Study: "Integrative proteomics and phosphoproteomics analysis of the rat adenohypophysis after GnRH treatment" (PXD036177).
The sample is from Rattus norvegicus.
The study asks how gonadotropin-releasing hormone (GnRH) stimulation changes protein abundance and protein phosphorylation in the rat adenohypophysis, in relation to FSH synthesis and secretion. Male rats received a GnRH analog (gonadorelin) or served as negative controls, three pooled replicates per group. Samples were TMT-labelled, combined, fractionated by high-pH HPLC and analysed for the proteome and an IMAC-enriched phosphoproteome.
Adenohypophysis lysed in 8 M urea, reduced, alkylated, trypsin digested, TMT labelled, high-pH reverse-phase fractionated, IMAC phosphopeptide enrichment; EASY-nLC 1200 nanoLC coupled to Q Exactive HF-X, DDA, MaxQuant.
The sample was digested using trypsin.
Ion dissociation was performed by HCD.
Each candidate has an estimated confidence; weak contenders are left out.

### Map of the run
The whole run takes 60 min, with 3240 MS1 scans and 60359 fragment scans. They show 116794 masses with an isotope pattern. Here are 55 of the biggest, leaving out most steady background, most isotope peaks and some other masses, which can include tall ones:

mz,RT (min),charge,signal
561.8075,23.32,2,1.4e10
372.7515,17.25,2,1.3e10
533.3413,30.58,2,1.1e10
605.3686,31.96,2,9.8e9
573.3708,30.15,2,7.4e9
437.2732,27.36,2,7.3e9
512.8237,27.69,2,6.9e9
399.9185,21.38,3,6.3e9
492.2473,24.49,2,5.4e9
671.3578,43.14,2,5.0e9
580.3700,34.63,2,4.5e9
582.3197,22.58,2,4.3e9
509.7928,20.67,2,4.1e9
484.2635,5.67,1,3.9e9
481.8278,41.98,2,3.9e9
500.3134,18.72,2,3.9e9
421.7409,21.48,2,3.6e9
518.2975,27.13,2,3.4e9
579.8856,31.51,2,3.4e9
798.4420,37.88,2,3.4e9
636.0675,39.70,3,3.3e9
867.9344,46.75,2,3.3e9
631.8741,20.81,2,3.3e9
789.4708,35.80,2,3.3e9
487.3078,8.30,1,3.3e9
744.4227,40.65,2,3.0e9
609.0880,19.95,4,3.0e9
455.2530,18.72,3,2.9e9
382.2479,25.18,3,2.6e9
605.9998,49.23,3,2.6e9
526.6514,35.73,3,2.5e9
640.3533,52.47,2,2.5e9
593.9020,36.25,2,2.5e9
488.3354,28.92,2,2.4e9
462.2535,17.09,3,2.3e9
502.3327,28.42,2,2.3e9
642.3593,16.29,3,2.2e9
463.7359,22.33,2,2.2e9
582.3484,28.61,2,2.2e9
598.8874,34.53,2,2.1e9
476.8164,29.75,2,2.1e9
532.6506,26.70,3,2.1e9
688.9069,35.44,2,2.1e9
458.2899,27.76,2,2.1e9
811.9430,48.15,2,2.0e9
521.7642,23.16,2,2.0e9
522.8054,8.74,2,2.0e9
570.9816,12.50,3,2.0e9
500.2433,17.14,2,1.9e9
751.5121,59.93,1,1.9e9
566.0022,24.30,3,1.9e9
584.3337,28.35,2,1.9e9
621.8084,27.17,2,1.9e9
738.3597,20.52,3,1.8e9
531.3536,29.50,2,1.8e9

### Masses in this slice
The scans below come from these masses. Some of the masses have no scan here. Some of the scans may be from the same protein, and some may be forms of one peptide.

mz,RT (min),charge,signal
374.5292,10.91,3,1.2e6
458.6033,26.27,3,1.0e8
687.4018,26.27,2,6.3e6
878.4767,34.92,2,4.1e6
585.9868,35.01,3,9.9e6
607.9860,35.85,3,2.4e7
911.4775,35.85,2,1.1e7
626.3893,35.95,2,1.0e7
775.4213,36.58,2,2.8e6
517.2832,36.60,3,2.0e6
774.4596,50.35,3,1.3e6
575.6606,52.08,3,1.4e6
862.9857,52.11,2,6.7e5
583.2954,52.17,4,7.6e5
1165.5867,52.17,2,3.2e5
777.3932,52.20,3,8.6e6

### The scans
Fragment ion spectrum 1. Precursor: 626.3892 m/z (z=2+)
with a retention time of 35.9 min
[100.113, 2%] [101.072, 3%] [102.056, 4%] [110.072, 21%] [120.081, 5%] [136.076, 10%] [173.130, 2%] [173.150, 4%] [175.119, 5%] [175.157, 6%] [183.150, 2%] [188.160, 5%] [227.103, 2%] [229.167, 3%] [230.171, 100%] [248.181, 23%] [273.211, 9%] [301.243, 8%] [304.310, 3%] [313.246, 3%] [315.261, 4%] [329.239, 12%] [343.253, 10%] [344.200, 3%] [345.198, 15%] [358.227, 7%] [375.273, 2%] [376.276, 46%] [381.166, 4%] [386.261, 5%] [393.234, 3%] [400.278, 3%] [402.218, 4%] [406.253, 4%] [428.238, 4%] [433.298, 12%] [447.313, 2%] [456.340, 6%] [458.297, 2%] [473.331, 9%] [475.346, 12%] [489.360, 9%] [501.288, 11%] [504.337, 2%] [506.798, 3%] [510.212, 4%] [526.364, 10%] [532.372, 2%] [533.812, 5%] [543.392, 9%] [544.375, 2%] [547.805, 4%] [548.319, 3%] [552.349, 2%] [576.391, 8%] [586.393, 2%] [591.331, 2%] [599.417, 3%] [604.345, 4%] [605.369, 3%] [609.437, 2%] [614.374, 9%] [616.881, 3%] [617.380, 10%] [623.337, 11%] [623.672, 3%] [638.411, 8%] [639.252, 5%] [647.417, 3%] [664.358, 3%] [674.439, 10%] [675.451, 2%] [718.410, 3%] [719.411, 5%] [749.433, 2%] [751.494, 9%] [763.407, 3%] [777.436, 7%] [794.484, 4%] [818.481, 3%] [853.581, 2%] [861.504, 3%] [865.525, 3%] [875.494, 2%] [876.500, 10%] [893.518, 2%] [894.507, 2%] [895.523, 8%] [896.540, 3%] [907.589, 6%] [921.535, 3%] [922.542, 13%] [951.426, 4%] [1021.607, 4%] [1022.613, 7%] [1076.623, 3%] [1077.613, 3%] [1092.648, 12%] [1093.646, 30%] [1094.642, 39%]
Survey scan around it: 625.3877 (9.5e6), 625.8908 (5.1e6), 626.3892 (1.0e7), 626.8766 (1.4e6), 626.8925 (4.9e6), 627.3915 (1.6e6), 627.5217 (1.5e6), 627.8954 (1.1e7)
What it could be:
#1 (tmt)-DGVLYVK(tmt) (prob. 99%)
From: Anaphase-promoting complex subunit 1 (Anapc1, A6HQ36)
Labelled peaks: 376.28: y1 | 475.35: y2 | 638.41: y3 | 751.49: y4 | 907.59: y6 | 345.20: b1 | 402.22: b2 | 501.29: b3 | 614.37: b4 | 777.44: b5 | 876.50: b6 | 617.38: prec-H2O++ | 136.08: imm(Y) | 230.17: intact tag

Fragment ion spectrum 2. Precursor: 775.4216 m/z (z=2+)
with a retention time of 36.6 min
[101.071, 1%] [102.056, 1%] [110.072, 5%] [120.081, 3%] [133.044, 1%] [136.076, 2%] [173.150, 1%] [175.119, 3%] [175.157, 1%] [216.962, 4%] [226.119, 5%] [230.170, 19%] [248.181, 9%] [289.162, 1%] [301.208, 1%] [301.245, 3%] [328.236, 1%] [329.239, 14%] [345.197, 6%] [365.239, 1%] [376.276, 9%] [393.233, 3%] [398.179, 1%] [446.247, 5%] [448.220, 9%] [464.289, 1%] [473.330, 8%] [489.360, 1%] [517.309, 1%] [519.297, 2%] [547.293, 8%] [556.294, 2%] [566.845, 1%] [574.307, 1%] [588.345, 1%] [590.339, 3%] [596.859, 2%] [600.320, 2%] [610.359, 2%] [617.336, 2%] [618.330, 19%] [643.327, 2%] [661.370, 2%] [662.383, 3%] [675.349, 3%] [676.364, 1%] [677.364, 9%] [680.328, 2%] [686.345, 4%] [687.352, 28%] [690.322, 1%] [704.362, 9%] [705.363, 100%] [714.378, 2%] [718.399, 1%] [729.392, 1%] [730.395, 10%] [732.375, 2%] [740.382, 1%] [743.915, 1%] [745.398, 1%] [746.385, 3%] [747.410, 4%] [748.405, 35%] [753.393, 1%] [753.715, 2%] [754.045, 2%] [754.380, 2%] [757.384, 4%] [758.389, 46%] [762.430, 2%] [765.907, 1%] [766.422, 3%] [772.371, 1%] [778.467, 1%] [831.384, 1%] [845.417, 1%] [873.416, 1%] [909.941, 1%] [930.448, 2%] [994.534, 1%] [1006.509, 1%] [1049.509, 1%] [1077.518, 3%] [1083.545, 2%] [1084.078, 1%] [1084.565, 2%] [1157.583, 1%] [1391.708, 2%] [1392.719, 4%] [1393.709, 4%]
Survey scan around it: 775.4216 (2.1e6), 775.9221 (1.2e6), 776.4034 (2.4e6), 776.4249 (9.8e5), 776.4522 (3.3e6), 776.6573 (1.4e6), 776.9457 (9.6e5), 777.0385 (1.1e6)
What it could be:
#1 (tmt)-YYSETGFPK(tmt) (prob. 90%)
From: Tetraspanin (Tspan6, A0A8I6A7Q5)
Labelled peaks: 376.28: y1 | 473.33: y2 | 778.47: y5 | 994.53: y7 | 1157.58: y8 | 393.23: b1 | 556.29: b2 | 643.33: b3 | 772.37: b4 | 873.42: b5 | 930.45: b6 | 1077.52: b7 | 365.24: a1 | 1049.51: a7 | 766.42: prec-H2O++ | 102.06: imm(E) | 120.08: imm(F) | 136.08: imm(Y) | 230.17: intact tag

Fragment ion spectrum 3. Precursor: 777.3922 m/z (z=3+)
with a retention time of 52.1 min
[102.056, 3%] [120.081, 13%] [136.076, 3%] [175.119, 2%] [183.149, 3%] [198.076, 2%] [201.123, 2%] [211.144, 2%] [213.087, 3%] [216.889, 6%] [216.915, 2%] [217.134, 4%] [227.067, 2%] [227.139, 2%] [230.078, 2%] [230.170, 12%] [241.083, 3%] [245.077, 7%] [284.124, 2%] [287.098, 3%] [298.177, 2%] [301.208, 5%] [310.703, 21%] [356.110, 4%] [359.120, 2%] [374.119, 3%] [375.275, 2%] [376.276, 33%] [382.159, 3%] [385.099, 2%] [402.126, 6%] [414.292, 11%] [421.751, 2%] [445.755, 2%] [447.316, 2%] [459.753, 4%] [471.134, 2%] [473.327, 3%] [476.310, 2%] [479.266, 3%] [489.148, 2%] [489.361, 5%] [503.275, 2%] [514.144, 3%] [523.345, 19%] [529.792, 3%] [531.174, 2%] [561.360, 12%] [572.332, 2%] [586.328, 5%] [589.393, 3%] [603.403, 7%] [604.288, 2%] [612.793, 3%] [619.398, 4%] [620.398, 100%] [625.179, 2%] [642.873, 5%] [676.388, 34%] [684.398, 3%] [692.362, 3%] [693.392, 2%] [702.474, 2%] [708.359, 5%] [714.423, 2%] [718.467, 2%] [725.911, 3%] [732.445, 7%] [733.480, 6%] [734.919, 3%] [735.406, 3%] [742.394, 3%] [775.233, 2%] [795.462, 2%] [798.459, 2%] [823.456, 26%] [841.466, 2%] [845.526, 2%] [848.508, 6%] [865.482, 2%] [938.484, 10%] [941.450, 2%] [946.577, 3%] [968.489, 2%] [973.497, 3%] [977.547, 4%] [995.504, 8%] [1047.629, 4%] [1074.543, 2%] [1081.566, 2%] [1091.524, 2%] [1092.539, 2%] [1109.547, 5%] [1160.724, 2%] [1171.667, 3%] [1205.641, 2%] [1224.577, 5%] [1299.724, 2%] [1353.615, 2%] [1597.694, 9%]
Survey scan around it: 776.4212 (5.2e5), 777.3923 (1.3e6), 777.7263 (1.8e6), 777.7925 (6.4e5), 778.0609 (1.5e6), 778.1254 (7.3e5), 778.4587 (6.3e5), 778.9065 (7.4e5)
What it could be:
#1 (tmt)-ALFDFN(deam)GNDEEDLPFK(tmt) (prob. 99%)
From: Adapter molecule crk (Crk, Q63768)
Labelled peaks: 376.28: y1 | 523.35: y2 | 620.40: y3 | 310.70: y3++ | 733.48: y4 | 848.51: y5 | 977.55: y6 | 301.21: b1 | 414.29: b2 | 561.36: b3 | 676.39: b4 | 823.46: b5 | 938.48: b6 | 995.50: b7 | 1109.55: b8 | 1224.58: b9 | 1353.62: b10 | 1597.69: b12 | 795.46: a5 | 183.15: int LP-CO | 211.14: int LP | 227.07: int DE-H2O | 230.08: int ND | 245.08: int DE | 287.10: int N(deam)GN | 356.11: int DEE-H2O | 359.12: int NDE | 374.12: int DEE | 402.13: int N(deam)GND | 489.15: int DEED | 102.06: imm(E) | 120.08: imm(F) | 230.17: intact tag

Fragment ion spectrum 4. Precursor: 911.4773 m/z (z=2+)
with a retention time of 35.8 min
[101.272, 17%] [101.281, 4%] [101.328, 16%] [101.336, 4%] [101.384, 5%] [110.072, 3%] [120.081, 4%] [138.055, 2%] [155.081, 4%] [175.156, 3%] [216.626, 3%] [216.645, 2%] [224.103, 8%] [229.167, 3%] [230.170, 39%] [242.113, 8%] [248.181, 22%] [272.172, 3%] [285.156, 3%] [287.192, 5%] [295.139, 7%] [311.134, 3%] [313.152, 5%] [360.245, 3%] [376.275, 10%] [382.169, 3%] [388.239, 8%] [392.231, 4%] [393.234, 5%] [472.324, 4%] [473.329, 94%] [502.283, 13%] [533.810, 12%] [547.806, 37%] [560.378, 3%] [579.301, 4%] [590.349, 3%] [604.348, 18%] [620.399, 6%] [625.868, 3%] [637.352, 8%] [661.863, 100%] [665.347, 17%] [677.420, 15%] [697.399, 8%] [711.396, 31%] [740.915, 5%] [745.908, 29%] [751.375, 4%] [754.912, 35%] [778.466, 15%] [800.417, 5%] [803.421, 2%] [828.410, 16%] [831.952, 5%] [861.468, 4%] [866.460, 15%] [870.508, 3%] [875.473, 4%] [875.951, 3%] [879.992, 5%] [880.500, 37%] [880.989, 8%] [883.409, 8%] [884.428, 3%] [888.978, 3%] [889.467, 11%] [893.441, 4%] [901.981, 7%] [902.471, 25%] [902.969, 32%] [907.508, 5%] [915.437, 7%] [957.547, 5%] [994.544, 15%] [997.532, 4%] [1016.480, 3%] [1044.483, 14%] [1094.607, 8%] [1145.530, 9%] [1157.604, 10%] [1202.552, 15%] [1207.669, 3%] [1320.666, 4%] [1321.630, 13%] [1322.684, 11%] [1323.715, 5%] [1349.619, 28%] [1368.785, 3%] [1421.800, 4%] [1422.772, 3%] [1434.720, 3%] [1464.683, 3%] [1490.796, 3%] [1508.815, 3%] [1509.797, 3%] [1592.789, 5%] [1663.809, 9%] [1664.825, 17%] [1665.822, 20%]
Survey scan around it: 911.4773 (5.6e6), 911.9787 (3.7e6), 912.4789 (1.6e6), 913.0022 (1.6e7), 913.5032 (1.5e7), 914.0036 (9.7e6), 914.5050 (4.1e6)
Against scan 2, the neutral mass is about 272.11 Da heavier. Recurring here: scan 2's y1, y2, y5, y7 and y8. Shifted by that mass: that scan's b1 to 665.35 (b4 here), b2 to 828.41 (b5 here), b3 to 915.44 (b6 here), b4 to 1044.48 (b7 here), b5 to 1145.53 (b8 here).
What it could be:
#1 (tmt)-GTNYYSETGFPK(tmt) (prob. 99%)
From: Tetraspanin (Tspan6, A0A8I6A7Q5)
Labelled peaks: 376.28: y1 | 473.33: y2 | 620.40: y3 | 677.42: y4 | 778.47: y5 | 907.51: y6 | 994.54: y7 | 1157.60: y8 | 579.30: y8++ | 1320.67: y9 | 1434.72: y10 | 287.19: b1 | 388.24: b2 | 502.28: b3 | 665.35: b4 | 828.41: b5 | 915.44: b6 | 1044.48: b7 | 1145.53: b8 | 1202.55: b9 | 1349.62: b10 | 360.25: a2 | 637.35: a4 | 800.42: a5 | 1321.63: a10 | 902.47: prec-H2O++ | 902.97: prec-NH3++ | 120.08: imm(F) | 230.17: intact tag

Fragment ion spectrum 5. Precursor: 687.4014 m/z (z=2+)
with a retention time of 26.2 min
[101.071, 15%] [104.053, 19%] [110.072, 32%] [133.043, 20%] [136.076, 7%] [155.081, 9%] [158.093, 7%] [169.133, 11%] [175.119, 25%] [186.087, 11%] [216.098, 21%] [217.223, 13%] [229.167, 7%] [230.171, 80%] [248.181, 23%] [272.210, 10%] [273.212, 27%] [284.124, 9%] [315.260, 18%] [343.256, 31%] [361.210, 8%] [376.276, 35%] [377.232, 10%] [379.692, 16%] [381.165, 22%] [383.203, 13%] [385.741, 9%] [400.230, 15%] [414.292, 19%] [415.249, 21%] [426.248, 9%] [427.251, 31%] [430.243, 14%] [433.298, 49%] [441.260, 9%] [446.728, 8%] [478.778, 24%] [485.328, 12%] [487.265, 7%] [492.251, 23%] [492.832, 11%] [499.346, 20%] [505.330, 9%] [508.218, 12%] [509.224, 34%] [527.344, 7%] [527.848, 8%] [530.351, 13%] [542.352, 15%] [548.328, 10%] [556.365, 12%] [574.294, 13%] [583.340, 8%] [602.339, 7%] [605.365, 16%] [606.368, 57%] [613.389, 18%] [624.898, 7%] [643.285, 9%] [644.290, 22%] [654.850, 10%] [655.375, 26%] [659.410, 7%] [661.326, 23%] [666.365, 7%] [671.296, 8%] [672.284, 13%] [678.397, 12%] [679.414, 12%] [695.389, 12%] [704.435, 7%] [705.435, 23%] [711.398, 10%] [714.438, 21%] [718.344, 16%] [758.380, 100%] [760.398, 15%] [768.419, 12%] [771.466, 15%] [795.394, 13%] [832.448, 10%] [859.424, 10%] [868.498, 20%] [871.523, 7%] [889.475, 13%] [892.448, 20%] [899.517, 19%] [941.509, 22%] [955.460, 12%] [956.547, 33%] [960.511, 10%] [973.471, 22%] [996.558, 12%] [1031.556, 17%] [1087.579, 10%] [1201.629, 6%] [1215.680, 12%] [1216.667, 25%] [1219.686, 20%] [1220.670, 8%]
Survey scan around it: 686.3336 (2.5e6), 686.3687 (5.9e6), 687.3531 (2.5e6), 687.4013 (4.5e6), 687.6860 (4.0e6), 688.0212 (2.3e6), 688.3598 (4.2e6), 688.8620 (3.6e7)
What it could be:
#1 (tmt)-LAAGHFDGK(tmt) (prob. 99%)
From: NmrA-like family domain-containing protein 1 (Nmral1, A0A8I6G633)
Labelled peaks: 376.28: y1 | 433.30: y2 | 548.33: y3 | 695.39: y4 | 832.45: y5 | 889.48: y6 | 960.51: y7 | 1031.56: y8 | 343.26: b1 | 414.29: b2 | 485.33: b3 | 542.35: b4 | 679.41: b5 | 941.51: b7 | 315.26: a1 | 678.40: prec-H2O++ | 110.07: imm(H) | 230.17: intact tag

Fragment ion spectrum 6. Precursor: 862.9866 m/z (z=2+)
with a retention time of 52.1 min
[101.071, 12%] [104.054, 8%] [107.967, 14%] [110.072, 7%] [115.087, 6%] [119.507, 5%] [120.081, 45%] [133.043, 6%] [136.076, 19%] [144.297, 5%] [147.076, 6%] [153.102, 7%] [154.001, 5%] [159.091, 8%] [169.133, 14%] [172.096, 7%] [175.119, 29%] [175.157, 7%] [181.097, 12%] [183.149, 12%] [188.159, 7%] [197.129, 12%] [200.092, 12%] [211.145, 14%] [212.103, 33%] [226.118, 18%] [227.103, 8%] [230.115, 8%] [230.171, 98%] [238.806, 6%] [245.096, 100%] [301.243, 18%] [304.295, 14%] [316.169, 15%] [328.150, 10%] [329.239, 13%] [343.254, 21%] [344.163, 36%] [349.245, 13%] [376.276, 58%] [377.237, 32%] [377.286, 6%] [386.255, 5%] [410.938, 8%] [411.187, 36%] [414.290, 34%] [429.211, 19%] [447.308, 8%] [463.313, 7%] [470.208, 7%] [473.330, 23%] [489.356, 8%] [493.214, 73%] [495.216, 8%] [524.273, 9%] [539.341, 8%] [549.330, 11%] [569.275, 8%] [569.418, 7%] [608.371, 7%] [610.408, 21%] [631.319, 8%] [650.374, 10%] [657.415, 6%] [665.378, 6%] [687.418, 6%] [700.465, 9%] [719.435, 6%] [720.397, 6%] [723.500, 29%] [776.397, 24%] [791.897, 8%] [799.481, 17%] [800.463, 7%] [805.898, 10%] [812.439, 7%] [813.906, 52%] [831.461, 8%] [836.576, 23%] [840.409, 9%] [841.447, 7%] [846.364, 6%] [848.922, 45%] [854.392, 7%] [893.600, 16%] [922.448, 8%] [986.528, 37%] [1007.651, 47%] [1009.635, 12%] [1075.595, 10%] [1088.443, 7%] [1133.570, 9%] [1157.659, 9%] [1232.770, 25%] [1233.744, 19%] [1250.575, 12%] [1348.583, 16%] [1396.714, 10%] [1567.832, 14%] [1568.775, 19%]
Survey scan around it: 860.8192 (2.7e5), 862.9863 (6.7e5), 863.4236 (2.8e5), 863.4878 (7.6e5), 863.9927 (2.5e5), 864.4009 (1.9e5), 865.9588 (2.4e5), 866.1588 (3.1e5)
What it could be:
#1 (tmt)-LAPVLLGNPQPM(ox)VM (prob. 95%)
From: Anaphase-promoting complex subunit 1 (Anapc1, A6HQ36)
Labelled peaks: 493.21: y4 | 343.25: b1 | 414.29: b2 | 610.41: b4 | 723.50: b5 | 836.58: b6 | 893.60: b7 | 1007.65: b8 | 1232.77: b10 | 101.07: imm(Q) | 104.05: imm(M) | 230.17: intact tag

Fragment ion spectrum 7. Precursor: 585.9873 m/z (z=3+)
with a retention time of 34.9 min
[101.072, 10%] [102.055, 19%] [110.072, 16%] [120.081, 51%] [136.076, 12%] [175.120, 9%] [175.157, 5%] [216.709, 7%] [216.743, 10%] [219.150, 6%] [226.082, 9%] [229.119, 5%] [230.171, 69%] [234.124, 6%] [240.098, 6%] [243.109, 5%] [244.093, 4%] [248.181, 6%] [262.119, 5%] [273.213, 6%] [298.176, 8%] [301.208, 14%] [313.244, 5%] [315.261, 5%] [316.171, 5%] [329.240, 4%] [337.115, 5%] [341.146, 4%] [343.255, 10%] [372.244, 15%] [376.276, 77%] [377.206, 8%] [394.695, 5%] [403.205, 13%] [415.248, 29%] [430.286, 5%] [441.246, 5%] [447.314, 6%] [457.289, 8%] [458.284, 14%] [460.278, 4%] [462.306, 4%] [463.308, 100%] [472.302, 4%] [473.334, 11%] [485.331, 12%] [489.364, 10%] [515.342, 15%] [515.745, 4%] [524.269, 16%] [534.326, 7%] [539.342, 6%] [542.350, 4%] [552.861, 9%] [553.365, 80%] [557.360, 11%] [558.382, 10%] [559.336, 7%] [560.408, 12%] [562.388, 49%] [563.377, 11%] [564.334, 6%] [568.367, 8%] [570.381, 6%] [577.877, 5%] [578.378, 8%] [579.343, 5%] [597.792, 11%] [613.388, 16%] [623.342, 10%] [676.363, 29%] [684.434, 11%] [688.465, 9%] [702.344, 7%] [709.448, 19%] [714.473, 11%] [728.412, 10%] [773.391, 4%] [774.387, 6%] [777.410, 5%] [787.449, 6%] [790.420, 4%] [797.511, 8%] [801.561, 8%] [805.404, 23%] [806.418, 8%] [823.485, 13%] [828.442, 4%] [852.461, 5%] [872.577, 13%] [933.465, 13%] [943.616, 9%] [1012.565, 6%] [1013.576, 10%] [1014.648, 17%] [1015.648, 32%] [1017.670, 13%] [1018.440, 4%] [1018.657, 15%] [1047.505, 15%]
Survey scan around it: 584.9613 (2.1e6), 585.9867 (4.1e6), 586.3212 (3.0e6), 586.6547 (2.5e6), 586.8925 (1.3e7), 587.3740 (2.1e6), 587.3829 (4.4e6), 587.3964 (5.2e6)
What it could be:
#1 (tmt)-GQFNEQNFVSK(tmt) (prob. 99%)
From: 3-oxoacyl-[acyl-carrier-protein] synthase, mitochondrial (Oxsm, G3V6R7)
Labelled peaks: 376.28: y1 | 463.31: y2 | 709.45: y4 | 823.49: y5 | 415.25: b2 | 676.36: b4 | 805.40: b5 | 933.47: b6 | 1047.51: b7 | 534.33: a3 | 777.41: a5 | 101.07: imm(Q) | 102.06: imm(E) | 120.08: imm(F) | 230.17: intact tag

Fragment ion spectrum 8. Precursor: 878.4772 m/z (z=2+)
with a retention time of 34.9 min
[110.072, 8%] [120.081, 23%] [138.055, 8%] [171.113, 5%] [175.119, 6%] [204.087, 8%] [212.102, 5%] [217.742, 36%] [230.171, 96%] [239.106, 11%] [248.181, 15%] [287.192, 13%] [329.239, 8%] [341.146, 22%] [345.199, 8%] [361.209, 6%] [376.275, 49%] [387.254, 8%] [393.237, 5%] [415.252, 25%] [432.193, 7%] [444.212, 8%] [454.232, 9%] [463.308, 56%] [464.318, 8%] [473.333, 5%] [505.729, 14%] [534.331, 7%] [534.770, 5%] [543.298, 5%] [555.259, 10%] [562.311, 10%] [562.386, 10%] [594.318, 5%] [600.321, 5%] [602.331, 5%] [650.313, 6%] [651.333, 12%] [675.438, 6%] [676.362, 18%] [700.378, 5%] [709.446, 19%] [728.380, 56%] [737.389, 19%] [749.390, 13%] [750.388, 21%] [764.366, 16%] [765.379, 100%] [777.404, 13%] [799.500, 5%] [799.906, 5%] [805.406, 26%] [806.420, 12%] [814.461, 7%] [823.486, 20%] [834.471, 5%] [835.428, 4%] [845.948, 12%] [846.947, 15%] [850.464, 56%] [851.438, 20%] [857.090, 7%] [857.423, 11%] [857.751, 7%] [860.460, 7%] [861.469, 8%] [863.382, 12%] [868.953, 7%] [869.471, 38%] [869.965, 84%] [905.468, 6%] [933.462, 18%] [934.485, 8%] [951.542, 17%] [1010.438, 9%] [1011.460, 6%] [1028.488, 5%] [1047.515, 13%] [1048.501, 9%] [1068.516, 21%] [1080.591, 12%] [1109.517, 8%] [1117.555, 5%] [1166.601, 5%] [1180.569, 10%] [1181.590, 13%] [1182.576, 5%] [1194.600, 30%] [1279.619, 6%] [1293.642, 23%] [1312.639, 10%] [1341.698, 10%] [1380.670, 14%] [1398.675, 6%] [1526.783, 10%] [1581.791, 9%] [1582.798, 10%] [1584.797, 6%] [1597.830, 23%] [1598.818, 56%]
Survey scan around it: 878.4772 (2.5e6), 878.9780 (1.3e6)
Same neutral mass as scan 7, at another charge and at about the same time. Recurring here: scan 7's b4, b5, b6, b7, y1, y2, y4 and y5.
What it could be:
#1 (tmt)-GQFNEQNFVSK(tmt) (prob. 99%)
From: 3-oxoacyl-[acyl-carrier-protein] synthase, mitochondrial (Oxsm, G3V6R7)
Labelled peaks: 376.28: y1 | 463.31: y2 | 709.45: y4 | 823.49: y5 | 951.54: y6 | 1080.59: y7 | 1341.70: y9 | 287.19: b1 | 415.25: b2 | 562.31: b3 | 676.36: b4 | 805.41: b5 | 933.46: b6 | 1047.52: b7 | 1293.64: b9 | 1380.67: b10 | 387.25: a2 | 534.33: a3 | 777.40: a5 | 905.47: a6 | 869.47: prec-H2O++ | 869.97: prec-NH3++ | 120.08: imm(F) | 230.17: intact tag

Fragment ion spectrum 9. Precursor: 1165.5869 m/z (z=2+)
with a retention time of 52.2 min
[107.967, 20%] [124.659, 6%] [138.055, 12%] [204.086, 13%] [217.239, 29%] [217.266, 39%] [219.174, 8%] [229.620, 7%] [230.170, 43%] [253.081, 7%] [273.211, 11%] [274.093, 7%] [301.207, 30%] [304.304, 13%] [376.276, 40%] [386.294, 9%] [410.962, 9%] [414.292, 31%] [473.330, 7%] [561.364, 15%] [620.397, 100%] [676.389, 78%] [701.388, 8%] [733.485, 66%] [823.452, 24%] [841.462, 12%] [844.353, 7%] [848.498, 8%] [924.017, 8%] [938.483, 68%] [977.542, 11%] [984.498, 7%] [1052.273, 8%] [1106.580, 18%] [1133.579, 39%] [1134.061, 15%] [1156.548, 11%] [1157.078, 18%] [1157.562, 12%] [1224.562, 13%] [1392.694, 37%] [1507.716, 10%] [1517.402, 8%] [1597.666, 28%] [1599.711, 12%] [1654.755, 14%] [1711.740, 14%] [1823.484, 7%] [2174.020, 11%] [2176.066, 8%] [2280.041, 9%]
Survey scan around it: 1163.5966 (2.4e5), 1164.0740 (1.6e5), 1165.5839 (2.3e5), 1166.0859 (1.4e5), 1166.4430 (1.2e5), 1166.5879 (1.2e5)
Same neutral mass as scan 3, at another charge and at about the same time. The peaks in common include scan 3's b6, b9, b12, y1, y3, y4, y5 and y6.
What it could be:
#1 (tmt)-ALFDFN(deam)GNDEEDLPFK(tmt) (prob. 99%)
From: Adapter molecule crk (Crk, Q63768)
Labelled peaks: 376.28: y1 | 620.40: y3 | 733.49: y4 | 848.50: y5 | 977.54: y6 | 1106.58: y7 | 1392.69: y10 | 1507.72: y11 | 1654.76: y12 | 301.21: b1 | 414.29: b2 | 561.36: b3 | 676.39: b4 | 823.45: b5 | 938.48: b6 | 1224.56: b9 | 1597.67: b12 | 273.21: a1 | 386.29: a2 | 1157.08: prec-NH3++ | 230.17: intact tag

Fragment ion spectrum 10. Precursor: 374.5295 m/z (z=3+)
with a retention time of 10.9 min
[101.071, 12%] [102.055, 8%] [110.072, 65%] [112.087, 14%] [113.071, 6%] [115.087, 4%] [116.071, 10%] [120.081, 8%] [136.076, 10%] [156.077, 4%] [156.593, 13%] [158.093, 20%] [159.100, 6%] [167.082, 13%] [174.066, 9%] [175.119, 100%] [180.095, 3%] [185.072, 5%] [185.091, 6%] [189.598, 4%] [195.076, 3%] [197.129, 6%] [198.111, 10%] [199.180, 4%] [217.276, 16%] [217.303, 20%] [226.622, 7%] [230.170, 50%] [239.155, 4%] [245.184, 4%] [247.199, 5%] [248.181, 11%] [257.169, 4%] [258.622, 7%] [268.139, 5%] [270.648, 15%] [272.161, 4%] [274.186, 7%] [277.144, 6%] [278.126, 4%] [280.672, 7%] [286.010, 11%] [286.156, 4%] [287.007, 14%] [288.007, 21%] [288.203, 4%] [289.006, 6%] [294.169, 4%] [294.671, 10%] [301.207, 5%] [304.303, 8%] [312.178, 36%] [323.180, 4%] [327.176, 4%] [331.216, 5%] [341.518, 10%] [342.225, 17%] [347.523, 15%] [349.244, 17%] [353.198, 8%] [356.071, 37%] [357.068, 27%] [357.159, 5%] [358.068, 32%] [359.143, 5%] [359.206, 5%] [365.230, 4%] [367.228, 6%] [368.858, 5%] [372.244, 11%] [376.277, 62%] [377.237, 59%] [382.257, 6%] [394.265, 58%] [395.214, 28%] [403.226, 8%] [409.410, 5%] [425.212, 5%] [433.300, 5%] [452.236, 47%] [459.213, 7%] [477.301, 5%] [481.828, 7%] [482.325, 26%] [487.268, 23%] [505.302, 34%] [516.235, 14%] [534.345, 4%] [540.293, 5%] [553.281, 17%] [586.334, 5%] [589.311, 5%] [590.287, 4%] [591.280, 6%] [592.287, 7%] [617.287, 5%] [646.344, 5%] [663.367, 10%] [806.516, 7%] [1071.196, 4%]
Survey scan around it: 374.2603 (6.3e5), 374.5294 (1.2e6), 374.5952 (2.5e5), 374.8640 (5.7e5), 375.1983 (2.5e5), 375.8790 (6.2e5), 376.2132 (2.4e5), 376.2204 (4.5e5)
What it could be:
#1 (tmt)-FQTGM(ox)HR (prob. 99%)
From: Anaphase-promoting complex subunit 1 (Anapc1, A6HQ36)
Labelled peaks: 175.12: y1 | 312.18: y2 | 156.59: y2++ | 459.21: y3 | 516.24: y4 | 258.62: y4++ | 617.29: y5 | 377.24: b1 | 505.30: b2 | 663.37: b4 | 158.09: y1-NH3 | 294.17: y2-H2O | 395.21: y3-CH4SO | 452.24: y4-CH4SO | 226.62: y4-CH4SO++ | 553.28: y5-CH4SO | 646.34: b4-NH3 | 349.24: a1 | 477.30: a2 | 353.20: prec-CH4SO+++ | 368.86: prec-NH3+++ | 101.07: imm(Q) | 110.07: imm(H) | 112.09: imm(R-NH3) | 120.08: imm(F) | 230.17: intact tag

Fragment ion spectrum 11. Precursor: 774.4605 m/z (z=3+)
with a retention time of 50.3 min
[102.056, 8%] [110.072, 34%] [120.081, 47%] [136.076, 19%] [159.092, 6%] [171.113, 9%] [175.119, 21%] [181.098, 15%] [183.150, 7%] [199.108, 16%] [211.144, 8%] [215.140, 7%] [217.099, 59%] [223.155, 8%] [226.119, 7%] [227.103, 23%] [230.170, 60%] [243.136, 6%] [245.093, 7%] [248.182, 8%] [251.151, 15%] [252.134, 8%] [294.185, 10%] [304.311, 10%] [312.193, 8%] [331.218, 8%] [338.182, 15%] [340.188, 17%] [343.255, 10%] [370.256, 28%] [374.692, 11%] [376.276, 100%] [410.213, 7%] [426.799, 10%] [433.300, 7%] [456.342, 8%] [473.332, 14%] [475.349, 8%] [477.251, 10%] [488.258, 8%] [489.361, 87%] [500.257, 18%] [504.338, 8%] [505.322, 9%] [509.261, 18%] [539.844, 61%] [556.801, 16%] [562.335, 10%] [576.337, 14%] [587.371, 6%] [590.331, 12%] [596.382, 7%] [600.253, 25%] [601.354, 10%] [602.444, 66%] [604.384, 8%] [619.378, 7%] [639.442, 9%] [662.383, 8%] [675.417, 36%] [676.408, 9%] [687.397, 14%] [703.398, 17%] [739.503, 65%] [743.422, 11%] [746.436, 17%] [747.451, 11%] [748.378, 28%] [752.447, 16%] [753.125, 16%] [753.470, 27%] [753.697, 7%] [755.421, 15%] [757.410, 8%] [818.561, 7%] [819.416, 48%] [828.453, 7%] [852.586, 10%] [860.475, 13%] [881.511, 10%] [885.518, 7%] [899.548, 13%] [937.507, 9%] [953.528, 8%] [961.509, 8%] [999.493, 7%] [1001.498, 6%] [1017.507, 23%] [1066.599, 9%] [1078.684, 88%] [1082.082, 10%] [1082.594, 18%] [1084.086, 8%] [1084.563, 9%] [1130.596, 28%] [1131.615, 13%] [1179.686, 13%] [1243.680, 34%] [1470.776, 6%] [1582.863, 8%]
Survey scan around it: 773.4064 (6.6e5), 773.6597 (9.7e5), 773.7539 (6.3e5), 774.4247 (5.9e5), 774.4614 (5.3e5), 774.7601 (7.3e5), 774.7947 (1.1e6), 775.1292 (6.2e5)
What it could be:
#1 (tmt)-EELM(ox)APTLLPELHLLK(tmt) (prob. 99%)
From: Anaphase-promoting complex subunit 1 (Anapc1, A6HQ36)
Labelled peaks: 376.28: y1 | 489.36: y2 | 602.44: y3 | 739.50: y4 | 370.26: y4++ | 852.59: y5 | 426.80: y5++ | 1078.68: y7 | 539.84: y7++ | 596.38: y8++ | 488.26: b2 | 748.38: b4 | 819.42: b5 | 1017.51: b7 | 1130.60: b8 | 1243.68: b9 | 1582.86: b12 | 860.48: b13++ | 999.49: b7-H2O | 1066.60: b8-CH4SO | 1179.69: b9-CH4SO | 331.22: a1 | 753.13: prec-CH4SO+++ | 171.11: int PT-CO | 181.10: int PT-H2O | 183.15: int LP-CO | 199.11: int PT | 211.14: int LP | 215.14: int TL | 223.16: int LH-CO | 227.10: int PE | 243.14: int EL | 251.15: int LH | 312.19: int PTL | 340.19: int LPE | 590.33: int PELHL | 102.06: imm(E) | 110.07: imm(H) | 230.17: intact tag

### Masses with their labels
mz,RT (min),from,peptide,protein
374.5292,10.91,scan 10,(tmt)-FQTGM(ox)HR,Anapc1
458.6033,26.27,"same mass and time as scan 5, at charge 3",(tmt)-LAAGHFDGK(tmt),Nmral1
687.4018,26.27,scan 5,(tmt)-LAAGHFDGK(tmt),Nmral1
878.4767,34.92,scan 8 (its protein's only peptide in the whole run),(tmt)-GQFNEQNFVSK(tmt),Oxsm (rests on one peptide)
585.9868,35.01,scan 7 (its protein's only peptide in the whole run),(tmt)-GQFNEQNFVSK(tmt),Oxsm (rests on one peptide)
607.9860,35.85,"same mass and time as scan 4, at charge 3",(tmt)-GTNYYSETGFPK(tmt),Tspan6
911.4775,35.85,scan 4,(tmt)-GTNYYSETGFPK(tmt),Tspan6
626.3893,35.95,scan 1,(tmt)-DGVLYVK(tmt),Anapc1
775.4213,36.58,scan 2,(tmt)-YYSETGFPK(tmt),Tspan6
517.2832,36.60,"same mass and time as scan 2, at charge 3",(tmt)-YYSETGFPK(tmt),Tspan6
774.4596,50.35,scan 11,(tmt)-EELM(ox)APTLLPELHLLK(tmt),Anapc1
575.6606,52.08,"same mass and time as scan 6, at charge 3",(tmt)-LAPVLLGNPQPM(ox)VM,Anapc1
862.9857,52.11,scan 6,(tmt)-LAPVLLGNPQPM(ox)VM,Anapc1
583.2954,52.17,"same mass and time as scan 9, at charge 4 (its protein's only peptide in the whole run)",(tmt)-ALFDFN(deam)GNDEEDLPFK(tmt),Crk (rests on one peptide)
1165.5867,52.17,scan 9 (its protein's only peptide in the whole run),(tmt)-ALFDFN(deam)GNDEEDLPFK(tmt),Crk (rests on one peptide)
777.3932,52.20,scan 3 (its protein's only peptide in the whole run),(tmt)-ALFDFN(deam)GNDEEDLPFK(tmt),Crk (rests on one peptide)

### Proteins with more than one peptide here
- Scans 1, 6, 10 and 11: 4 peptides of Anaphase-promoting complex subunit 1 (Anapc1, A6HQ36). These scans cover residues 1336-1342, 1649-1664, 1694-1700 and 1931-1944 of its 1944 residues.
- Scans 2 and 4: 2 peptides of Tetraspanin (Tspan6, A0A8I6A7Q5). These scans cover residues 164-175 of its 245 residues.